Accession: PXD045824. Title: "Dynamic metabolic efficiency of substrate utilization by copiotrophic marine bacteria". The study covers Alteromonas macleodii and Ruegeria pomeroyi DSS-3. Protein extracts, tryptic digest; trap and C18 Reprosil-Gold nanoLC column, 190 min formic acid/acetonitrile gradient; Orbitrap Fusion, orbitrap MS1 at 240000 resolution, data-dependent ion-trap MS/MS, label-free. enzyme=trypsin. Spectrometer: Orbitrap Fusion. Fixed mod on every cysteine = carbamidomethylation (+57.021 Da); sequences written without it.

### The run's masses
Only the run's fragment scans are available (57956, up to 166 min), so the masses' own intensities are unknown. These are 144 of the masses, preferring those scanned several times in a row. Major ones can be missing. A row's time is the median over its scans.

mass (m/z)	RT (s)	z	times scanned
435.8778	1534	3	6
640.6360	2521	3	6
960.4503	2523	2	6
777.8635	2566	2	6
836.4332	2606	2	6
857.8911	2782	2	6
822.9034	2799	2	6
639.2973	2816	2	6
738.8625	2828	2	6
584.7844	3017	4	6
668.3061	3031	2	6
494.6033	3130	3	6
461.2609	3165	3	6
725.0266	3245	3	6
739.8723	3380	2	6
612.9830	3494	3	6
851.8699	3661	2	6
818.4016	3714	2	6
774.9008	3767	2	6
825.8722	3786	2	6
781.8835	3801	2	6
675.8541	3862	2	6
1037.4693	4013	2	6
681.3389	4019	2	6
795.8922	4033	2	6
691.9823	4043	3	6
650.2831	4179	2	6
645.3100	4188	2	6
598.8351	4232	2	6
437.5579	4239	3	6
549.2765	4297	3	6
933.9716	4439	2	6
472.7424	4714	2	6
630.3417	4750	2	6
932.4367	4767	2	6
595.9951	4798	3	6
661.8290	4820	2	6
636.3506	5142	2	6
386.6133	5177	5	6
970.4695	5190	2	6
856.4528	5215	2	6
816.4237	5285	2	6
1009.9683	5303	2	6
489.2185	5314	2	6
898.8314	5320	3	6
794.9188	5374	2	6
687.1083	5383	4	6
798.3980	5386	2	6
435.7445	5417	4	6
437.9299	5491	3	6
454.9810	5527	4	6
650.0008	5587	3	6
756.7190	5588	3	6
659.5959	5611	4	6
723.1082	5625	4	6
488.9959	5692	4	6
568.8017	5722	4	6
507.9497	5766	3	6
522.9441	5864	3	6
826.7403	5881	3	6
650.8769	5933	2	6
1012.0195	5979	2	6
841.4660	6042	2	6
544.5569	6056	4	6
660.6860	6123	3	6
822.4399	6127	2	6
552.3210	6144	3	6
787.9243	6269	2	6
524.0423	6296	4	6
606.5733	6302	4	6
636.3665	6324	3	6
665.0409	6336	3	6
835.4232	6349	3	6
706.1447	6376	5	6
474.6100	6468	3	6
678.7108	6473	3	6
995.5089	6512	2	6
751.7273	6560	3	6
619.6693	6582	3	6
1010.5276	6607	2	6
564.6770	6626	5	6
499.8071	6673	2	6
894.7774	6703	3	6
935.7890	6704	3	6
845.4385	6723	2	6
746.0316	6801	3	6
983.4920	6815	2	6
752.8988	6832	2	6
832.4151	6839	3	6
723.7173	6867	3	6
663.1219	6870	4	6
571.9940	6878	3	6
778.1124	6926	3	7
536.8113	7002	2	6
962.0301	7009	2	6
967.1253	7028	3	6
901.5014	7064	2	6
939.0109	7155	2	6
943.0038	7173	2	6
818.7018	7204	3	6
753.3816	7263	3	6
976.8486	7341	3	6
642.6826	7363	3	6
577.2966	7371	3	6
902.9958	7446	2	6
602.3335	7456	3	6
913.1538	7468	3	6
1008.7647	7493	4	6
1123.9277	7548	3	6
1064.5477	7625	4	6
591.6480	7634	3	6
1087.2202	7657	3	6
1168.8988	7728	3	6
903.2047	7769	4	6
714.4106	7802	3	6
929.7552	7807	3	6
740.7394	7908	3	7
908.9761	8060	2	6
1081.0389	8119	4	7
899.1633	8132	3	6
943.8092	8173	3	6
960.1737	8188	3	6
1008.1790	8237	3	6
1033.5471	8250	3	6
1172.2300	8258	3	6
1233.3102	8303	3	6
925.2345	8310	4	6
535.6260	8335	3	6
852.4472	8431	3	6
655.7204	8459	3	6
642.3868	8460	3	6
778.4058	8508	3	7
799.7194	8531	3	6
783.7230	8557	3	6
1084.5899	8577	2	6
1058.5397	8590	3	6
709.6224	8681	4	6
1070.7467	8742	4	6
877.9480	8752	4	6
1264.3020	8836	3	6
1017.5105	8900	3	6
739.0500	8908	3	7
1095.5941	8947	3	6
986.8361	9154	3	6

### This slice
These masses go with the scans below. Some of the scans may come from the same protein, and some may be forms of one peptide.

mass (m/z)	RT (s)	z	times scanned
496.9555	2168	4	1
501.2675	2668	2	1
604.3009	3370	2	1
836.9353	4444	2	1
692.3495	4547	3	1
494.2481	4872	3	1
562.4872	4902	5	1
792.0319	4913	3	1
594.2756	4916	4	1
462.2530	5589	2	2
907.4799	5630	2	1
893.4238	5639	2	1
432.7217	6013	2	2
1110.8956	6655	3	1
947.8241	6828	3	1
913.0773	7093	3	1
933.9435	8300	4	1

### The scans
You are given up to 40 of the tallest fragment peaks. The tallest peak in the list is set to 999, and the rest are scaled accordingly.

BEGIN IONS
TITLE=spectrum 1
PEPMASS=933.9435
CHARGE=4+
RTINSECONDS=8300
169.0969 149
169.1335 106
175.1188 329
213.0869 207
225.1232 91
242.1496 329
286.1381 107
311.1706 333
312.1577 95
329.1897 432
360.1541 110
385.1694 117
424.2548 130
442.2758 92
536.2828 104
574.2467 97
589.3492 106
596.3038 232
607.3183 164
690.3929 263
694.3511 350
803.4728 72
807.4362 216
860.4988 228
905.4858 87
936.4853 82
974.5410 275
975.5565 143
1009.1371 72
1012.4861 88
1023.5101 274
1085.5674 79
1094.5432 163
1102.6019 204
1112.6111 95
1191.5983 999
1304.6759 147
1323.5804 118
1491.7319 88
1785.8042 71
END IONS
Candidates: unknown

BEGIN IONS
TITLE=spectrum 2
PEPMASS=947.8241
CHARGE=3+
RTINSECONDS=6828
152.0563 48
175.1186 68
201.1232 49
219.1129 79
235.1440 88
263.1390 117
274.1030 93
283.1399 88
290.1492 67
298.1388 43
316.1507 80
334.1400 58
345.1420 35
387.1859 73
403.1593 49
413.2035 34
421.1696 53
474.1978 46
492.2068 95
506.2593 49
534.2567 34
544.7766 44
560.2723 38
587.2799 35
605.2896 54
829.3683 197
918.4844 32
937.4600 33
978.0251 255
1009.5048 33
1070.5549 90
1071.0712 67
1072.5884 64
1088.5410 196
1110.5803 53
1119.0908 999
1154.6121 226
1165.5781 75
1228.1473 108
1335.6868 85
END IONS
Candidates:
* LSDAFAPGQPATTGAIRDAAQTGILGWR - high, 90%
Peak annotations: 1119.0908 = y22^2+; 978.0251 = y19^2+; 1154.6121 = y23^2+; 1228.1473 = y24^2+; 274.1030 = internal SDA; 1070.5549 = y21^2+; 283.1399 = internal PGQ; 316.1507 = b3; 219.1129 = internal AF; 387.1859 = b4; 175.1186 = y1; 290.1492 = internal AFA; 1072.5884 = y10; 334.1400 = internal DAF; 605.2896 = b6; 421.1696 = internal SDAF; 1110.5803 = y22-17^2+; 506.2593 = a5; 201.1232 = b2; 298.1388 = b3-18; 587.2799 = b6-18; 534.2567 = b5

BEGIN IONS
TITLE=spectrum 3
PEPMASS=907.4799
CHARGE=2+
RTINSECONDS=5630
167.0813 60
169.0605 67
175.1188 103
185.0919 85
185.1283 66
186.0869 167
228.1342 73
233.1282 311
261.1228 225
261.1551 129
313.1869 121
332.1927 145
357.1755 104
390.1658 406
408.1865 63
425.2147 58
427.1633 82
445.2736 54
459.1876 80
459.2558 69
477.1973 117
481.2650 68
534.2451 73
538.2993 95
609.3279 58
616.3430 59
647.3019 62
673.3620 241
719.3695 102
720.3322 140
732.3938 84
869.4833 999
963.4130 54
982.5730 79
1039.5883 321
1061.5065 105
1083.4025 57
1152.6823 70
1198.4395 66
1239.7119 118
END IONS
Candidates:
* GQPYESLGLPVGGNIAGGK - very high, 99%
Peak annotations: 869.4833 = y10; 390.1658 = internal PYE; 1039.5883 = y12; 233.1282 = internal PY-28; 673.3620 = y8; 261.1228 = internal PY; 186.0869 = b2; 332.1927 = y4; 261.1551 = y3; 1239.7119 = y14; 477.1973 = internal PYES; 538.2993 = internal PVGGNI; 982.5730 = y11; 228.1342 = internal NI; 1152.6823 = y13; 169.0605 = b2-17; 185.1283 = internal IA; 647.3019 = internal PYESLG; 616.3430 = y7; 425.2147 = internal PVGGN; 445.2736 = y5

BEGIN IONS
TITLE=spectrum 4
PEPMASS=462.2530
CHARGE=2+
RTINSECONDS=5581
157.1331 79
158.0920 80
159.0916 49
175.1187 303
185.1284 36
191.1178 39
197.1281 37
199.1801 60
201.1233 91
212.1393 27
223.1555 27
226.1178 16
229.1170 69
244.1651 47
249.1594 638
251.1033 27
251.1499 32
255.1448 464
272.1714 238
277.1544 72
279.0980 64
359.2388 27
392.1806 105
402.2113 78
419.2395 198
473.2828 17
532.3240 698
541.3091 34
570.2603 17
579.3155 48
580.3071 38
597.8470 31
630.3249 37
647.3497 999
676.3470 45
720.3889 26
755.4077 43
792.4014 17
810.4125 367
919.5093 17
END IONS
Candidates:
* LYDLFPR - very high, 99%
Peak annotations: 647.3497 = y5; 532.3240 = y4; 249.1594 = a2; 255.1448 = y2-17; 810.4125 = y6; 175.1187 = y1; 272.1714 = y2; 419.2395 = y3; 392.1806 = b3; 201.1233 = internal DL-28; 158.0920 = y1-17; 402.2113 = y3-17; 277.1544 = b2; 229.1170 = internal DL; 279.0980 = internal YD; 630.3249 = y5-17; 251.1033 = internal YD-28; 792.4014 = y6-18

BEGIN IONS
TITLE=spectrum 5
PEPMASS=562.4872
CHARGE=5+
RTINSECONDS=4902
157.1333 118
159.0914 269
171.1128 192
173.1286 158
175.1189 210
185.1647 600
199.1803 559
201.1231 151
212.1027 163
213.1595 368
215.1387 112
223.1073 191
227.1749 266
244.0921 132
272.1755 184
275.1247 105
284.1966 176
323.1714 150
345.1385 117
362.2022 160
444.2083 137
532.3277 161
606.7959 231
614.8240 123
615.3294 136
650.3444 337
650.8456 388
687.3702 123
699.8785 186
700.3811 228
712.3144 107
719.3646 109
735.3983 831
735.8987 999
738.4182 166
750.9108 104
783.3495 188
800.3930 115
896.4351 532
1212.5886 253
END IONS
Candidates:
* VTQDVPNGVWILHHPGSEEHTITGGK - low, 60%
Peak annotations: 159.0914 = immonium W; 1212.5886 = y12; 606.7959 = y12^2+; 362.2022 = y4; 173.1286 = a2; 201.1231 = b2; 444.2083 = b4; 800.3930 = y15^2+

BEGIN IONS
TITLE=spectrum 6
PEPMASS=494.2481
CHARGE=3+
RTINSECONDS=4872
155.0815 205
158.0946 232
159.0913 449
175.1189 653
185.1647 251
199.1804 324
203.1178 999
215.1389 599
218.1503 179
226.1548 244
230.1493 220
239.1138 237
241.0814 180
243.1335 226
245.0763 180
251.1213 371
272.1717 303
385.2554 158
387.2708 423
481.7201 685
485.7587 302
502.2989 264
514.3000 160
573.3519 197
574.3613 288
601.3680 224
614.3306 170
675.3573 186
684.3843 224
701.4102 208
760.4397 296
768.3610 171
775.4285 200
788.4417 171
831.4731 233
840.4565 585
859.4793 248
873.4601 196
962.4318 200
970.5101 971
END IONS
Candidates:
* LEEDYAWDKLAK - high, 90%
Peak annotations: 215.1389 = a2; 159.0913 = immonium W; 760.4397 = y6; 574.3613 = y5; 831.4731 = y7; 243.1335 = b2; 218.1503 = y2
Likely also present: FMTKPGDQWLVR (3+, m/z 493.26): 175.1189 = y1; 387.2708 = y3; 573.3519 = y4; 701.4102 = y5; 873.4601 = y7; 970.5101 = y8

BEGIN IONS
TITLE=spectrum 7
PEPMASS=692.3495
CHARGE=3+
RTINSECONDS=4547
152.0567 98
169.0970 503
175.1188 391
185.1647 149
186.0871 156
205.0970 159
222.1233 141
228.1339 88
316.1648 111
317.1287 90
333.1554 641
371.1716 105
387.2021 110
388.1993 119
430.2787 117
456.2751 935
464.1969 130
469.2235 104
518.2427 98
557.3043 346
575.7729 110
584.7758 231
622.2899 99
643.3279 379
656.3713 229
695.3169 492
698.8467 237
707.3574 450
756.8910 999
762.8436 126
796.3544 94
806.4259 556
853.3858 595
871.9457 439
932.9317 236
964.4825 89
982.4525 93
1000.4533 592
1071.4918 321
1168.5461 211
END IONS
Candidates:
* FGQMVVQGDSDVRPEAIAR - very high, 99%
Peak annotations: 756.8910 = y14^2+; 456.2751 = y8^2+; 333.1554 = b3; 806.4259 = y15^2+; 707.3574 = y13^2+; 871.9457 = y16^2+; 175.1188 = y1; 643.3279 = y12^2+; 557.3043 = y10^2+; 698.8467 = y13-17^2+; 656.3713 = y6; 205.0970 = b2; 186.0871 = internal GQ; 464.1969 = b4; 430.2787 = y4; 317.1287 = internal GQM; 964.4825 = y18^2+; 228.1339 = internal VQ

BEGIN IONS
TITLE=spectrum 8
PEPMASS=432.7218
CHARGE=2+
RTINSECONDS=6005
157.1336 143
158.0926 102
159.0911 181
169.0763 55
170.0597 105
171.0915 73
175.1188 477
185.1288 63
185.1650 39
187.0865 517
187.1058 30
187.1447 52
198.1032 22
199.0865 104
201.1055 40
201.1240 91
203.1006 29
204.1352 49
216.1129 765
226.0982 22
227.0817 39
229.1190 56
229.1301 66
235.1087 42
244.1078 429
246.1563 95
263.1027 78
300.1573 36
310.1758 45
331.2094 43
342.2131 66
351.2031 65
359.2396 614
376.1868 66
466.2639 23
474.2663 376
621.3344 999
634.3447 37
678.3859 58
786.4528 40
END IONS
Candidates:
* GWFDLAR - very high, 99%
Peak annotations: 621.3344 = y5; 216.1129 = a2; 359.2396 = y3; 175.1188 = y1; 244.1078 = b2; 474.2663 = y4; 159.0911 = immonium W; 157.1336 = internal LA-28; 158.0926 = y1-17; 246.1563 = y2; 201.1240 = internal DL-28; 263.1027 = internal FD; 342.2131 = y3-17; 229.1301 = y2-17; 376.1868 = internal FDL; 185.1288 = internal LA; 229.1190 = internal DL; 235.1087 = internal FD-28; 300.1573 = internal DLA; 226.0982 = b2-18

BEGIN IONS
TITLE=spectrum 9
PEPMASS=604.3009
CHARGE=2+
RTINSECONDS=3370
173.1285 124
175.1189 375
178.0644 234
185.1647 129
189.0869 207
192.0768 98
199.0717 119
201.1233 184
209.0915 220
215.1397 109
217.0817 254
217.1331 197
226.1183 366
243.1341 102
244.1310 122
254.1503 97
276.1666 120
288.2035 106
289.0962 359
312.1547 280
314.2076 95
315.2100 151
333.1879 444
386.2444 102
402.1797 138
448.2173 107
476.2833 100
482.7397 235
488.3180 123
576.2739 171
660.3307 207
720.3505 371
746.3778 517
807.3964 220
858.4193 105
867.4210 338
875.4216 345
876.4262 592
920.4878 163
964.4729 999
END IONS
Candidates:
* DKPFDETSLR - very high, 99%
Peak annotations: 964.4729 = y8; 175.1189 = y1; 720.3505 = y6; 226.1183 = b2-18; 867.4210 = y7; 482.7397 = y8^2+; 244.1310 = b2; 288.2035 = y2; 476.2833 = y4
Likely also present: DTIEGLQDGTR (2+, m/z 602.79): 217.0817 = b2; 276.1666 = y2; 333.1879 = y3; 448.2173 = y4; 576.2739 = y5; 746.3778 = y7; 875.4216 = y8

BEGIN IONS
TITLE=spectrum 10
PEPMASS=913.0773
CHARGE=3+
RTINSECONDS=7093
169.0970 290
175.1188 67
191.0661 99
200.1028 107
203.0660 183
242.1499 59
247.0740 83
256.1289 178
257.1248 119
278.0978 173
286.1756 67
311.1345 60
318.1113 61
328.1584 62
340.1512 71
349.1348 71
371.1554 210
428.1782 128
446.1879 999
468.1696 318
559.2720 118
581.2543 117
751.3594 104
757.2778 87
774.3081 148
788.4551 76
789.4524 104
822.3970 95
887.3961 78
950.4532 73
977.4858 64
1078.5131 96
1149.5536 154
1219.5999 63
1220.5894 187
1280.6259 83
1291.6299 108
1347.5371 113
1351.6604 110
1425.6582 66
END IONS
Candidates:
* IPGLSEESYSMTFFYESNGFEFR - very low, 30%
* IPGLSEESYSM(ox)TFFYENAGFEFR - very low, 10%
More than one peptide fits the precursor and some of the fragments.
Peak annotations (top candidate): 751.3594 = y6-18; 175.1188 = y1; 328.1584 = y5^2+

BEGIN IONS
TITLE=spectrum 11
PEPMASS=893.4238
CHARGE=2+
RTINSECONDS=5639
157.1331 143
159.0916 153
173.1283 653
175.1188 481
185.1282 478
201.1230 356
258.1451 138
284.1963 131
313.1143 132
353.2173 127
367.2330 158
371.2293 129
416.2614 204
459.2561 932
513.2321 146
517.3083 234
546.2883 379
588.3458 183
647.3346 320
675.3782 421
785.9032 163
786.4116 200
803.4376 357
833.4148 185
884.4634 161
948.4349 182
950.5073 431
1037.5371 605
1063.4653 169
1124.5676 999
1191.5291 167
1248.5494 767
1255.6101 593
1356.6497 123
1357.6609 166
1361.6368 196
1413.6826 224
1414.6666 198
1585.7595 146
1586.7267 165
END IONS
Candidates:
* SLGDGTMSSFQSATGALR - very high, 99%
Peak annotations: 1124.5676 = y11; 173.1283 = a2; 1037.5371 = y10; 1255.6101 = y12; 175.1188 = y1; 185.1282 = internal AL; 950.5073 = y9; 675.3782 = y7; 803.4376 = y8; 201.1230 = b2; 517.3083 = y5; 1413.6826 = y14; 416.2614 = y4; 786.4116 = y8-17; 588.3458 = y6; 1357.6609 = y13 13C; 513.2321 = b6-18; 157.1331 = internal AL-28; 258.1451 = b3; 1356.6497 = y13

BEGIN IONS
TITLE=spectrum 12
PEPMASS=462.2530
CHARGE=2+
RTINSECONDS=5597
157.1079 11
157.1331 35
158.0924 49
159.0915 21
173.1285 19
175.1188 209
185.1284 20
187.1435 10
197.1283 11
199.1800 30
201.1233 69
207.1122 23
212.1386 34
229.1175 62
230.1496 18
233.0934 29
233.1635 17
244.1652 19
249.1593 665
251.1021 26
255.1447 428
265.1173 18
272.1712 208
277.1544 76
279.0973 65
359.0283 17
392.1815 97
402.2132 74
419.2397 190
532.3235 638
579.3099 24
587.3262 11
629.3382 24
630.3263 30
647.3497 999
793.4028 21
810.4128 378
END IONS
The same precursor as scan 4 and at about the same time. Recurring here: scan 4's b2, b3, y1, y2, y3, y4, y5 and y6.
Candidates:
* LYDLFPR - very high, 99%
Peak annotations: 647.3497 = y5; 249.1593 = a2; 532.3235 = y4; 255.1447 = y2-17; 810.4128 = y6; 175.1188 = y1; 272.1712 = y2; 419.2397 = y3; 392.1815 = b3; 277.1544 = b2; 402.2132 = y3-17; 201.1233 = internal DL-28; 279.0973 = internal YD; 229.1175 = internal DL; 158.0924 = y1-17; 630.3263 = y5-17; 251.1021 = internal YD-28; 629.3382 = y5-18; 157.1079 = y1-18

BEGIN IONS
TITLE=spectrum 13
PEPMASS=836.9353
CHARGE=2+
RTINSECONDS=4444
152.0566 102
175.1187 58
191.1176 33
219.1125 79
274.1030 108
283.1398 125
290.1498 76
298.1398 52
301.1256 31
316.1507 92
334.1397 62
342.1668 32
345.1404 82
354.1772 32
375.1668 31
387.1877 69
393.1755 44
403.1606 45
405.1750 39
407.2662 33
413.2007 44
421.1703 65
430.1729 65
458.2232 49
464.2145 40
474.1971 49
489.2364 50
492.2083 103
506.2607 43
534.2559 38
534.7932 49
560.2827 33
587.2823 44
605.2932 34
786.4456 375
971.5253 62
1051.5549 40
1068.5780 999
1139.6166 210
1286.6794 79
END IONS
Compared with scan 2, the neutral mass is about 1168.59 Da lighter. Recurring here: that scan's b3, b4, b5, b6 and y1. Shifted by that mass, divided by the ion's charge: that scan's y22^2+ to 534.7932 (y11^2+ here).
Candidates:
* LSDAFAPGQPATTGAIR - high, 90%
Peak annotations: 1068.5780 = y11; 786.4456 = y8; 1139.6166 = y12; 283.1398 = internal PGQ; 274.1030 = internal SDA; 316.1507 = b3; 219.1125 = internal AF; 1286.6794 = y13; 290.1498 = internal AFA; 387.1877 = b4; 421.1703 = internal SDAF; 971.5253 = y10; 334.1397 = internal DAF; 175.1187 = y1; 298.1398 = b3-18; 534.7932 = y11^2+; 587.2823 = b6-18; 506.2607 = a5; 1051.5549 = y11-17; 405.1750 = internal DAFA; 534.2559 = b5; 605.2932 = b6; 191.1176 = internal AF-28; 354.1772 = internal APGQ

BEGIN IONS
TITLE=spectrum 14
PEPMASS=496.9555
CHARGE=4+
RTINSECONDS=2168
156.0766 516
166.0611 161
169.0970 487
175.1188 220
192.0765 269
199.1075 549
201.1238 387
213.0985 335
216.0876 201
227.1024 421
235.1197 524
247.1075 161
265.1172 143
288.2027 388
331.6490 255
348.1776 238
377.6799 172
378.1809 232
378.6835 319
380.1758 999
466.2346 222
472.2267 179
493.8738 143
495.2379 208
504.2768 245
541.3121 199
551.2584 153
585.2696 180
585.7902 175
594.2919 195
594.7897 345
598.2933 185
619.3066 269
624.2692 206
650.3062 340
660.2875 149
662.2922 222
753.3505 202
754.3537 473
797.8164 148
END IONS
Candidates:
* VEYDCAHCGHHDSEIR - high, 90%
Peak annotations: 288.2027 = y2; 201.1238 = a2; 378.6835 = y6^2+; 619.3066 = y5; 504.2768 = y4; 175.1188 = y1; 624.2692 = y10^2+

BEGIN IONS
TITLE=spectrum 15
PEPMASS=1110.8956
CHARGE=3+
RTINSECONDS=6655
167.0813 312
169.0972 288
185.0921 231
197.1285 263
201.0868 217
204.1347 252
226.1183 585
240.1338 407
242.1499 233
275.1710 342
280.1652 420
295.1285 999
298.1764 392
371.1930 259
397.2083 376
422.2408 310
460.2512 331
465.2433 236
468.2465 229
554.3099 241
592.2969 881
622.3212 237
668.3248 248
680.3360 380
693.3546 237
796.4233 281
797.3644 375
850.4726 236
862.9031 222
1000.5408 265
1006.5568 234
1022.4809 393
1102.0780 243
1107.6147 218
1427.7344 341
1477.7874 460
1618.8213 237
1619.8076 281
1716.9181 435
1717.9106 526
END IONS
Candidates: unidentified

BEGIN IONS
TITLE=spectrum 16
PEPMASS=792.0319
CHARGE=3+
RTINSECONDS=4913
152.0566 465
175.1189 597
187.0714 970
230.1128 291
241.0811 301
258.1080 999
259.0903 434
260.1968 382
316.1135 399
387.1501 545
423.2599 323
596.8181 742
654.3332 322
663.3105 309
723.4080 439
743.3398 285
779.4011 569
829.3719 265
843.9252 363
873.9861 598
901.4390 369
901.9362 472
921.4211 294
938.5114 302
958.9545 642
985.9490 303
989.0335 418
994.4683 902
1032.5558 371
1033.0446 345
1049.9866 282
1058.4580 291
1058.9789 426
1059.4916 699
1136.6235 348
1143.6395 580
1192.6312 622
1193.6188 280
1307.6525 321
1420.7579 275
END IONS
Candidates:
* AGEEADDEHLDGGQRLEEYLK - very high, 99%
Peak annotations: 258.1080 = b3; 187.0714 = internal GE; 994.4683 = y17^2+; 596.8181 = y10^2+; 958.9545 = y16^2+; 1192.6312 = y10; 779.4011 = y13^2+; 387.1501 = b4; 901.9362 = y15^2+ 13C; 259.0903 = internal EE; 316.1135 = internal GEE; 260.1968 = y2; 901.4390 = y15^2+; 843.9252 = y14^2+; 423.2599 = y3; 654.3332 = y11^2+; 1307.6525 = y11; 985.9490 = y17-17^2+; 241.0811 = internal EE-18; 230.1128 = a3; 1049.9866 = y18-18^2+

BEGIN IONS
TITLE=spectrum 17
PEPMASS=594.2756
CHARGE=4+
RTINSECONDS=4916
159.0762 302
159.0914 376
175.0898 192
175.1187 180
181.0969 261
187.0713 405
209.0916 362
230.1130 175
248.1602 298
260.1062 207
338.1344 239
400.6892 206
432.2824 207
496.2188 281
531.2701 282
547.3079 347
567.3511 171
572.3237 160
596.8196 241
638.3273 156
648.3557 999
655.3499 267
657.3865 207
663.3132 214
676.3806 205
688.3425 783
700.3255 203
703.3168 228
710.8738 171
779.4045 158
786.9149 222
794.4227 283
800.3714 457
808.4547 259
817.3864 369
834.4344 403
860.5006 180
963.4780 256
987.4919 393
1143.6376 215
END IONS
Candidates:
* AGEEADDEHLDGGQRLEEYLK - high, 90%
Peak annotations: 794.4227 = y6; 596.8196 = y10^2+; 663.3132 = y17^3+; 230.1130 = a3; 710.8738 = y12^2+; 779.4045 = y13^2+

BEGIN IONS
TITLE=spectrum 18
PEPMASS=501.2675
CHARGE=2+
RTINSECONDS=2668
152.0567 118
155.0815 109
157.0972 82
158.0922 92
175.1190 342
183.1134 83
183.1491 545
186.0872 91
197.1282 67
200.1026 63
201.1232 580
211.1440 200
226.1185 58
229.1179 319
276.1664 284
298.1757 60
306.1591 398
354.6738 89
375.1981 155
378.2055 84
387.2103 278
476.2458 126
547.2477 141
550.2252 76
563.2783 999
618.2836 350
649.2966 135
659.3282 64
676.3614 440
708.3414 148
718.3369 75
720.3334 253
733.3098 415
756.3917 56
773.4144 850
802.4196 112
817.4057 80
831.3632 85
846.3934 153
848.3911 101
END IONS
Candidates:
* VEPLSAETR - very high, 99%
Peak annotations: 563.2783 = y5; 773.4144 = y7; 201.1232 = a2; 183.1491 = internal PL-28; 676.3614 = y6; 175.1190 = y1; 229.1179 = b2; 276.1664 = y2; 387.2103 = y7^2+; 211.1440 = internal PL; 476.2458 = y4; 158.0922 = y1-17; 378.2055 = y7-18^2+; 298.1757 = a3; 756.3917 = y7-17
Likely also present: GVIDAGDAER (2+, m/z 501.75): 157.0972 = b2; 375.1981 = y3; 547.2477 = y5; 618.2836 = y6; 733.3098 = y7; 846.3934 = y8

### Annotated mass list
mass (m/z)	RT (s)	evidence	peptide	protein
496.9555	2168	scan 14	VEYDCAHCGHHDSEIR	TPM domain-containing protein (Q5LP98)
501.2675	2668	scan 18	VEPLSAETR	Outer membrane protein, OMP85 family (Q5LV34)
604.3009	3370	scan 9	DKPFDETSLR	Serine protease (A0A850LGB0)
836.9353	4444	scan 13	LSDAFAPGQPATTGAIR	Outer membrane protein, OMP85 family (Q5LV34)
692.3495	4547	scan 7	FGQMVVQGDSDVRPEAIAR	Outer membrane protein, OMP85 family (Q5LV34)
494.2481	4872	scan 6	LEEDYAWDKLAK	Serine protease (A0A850LGB0)
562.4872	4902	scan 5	VTQDVPNGVWILHHPGSEEHTITGGK (uncertain)	Serine protease (A0A850LGB0), if the peptide is right
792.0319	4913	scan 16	AGEEADDEHLDGGQRLEEYLK	TPM domain-containing protein (Q5LP98)
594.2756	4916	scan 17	AGEEADDEHLDGGQRLEEYLK	TPM domain-containing protein (Q5LP98)
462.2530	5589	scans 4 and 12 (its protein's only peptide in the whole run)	LYDLFPR	Branched-chain amino acid ABC transporter, ATP-binding protein (Q5LUN6) (rests on one peptide)
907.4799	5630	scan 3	GQPYESLGLPVGGNIAGGK	Outer membrane protein, OMP85 family (Q5LV34)
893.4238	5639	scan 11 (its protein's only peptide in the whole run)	SLGDGTMSSFQSATGALR	Adenylate/guanylate cyclase (Q5LP72) (rests on one peptide)
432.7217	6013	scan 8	GWFDLAR	Serine protease (A0A850LGB0)
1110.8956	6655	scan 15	unlabelled	-
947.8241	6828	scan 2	LSDAFAPGQPATTGAIRDAAQTGILGWR	Outer membrane protein, OMP85 family (Q5LV34)
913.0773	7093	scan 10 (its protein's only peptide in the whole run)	IPGLSEESYSMTFFYESNGFEFR (only a guess)	TonB-dependent receptor (A0A6T9Y5G1), if the peptide is right (rests on one peptide)
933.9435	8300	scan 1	unlabelled	-

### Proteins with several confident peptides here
- Scans 2, 3, 7, 13 and 18: 5 peptides of Outer membrane protein, OMP85 family (SPO0868, Q5LV34). These scans cover residues 132-168, 205-223 and 499-517 of its 601 residues.
- Scans 6, 8 and 9: 3 peptides of Serine protease (HW564_07770, A0A850LGB0). These scans cover residues 243-254, 282-288 and 613-622 of its 671 residues. Scan 5 may belong here too.
- Scans 14, 16 and 17: 2 peptides of TPM domain-containing protein (SPO2950, Q5LP98). These scans cover residues 268-288 and 346-361 of its 393 residues.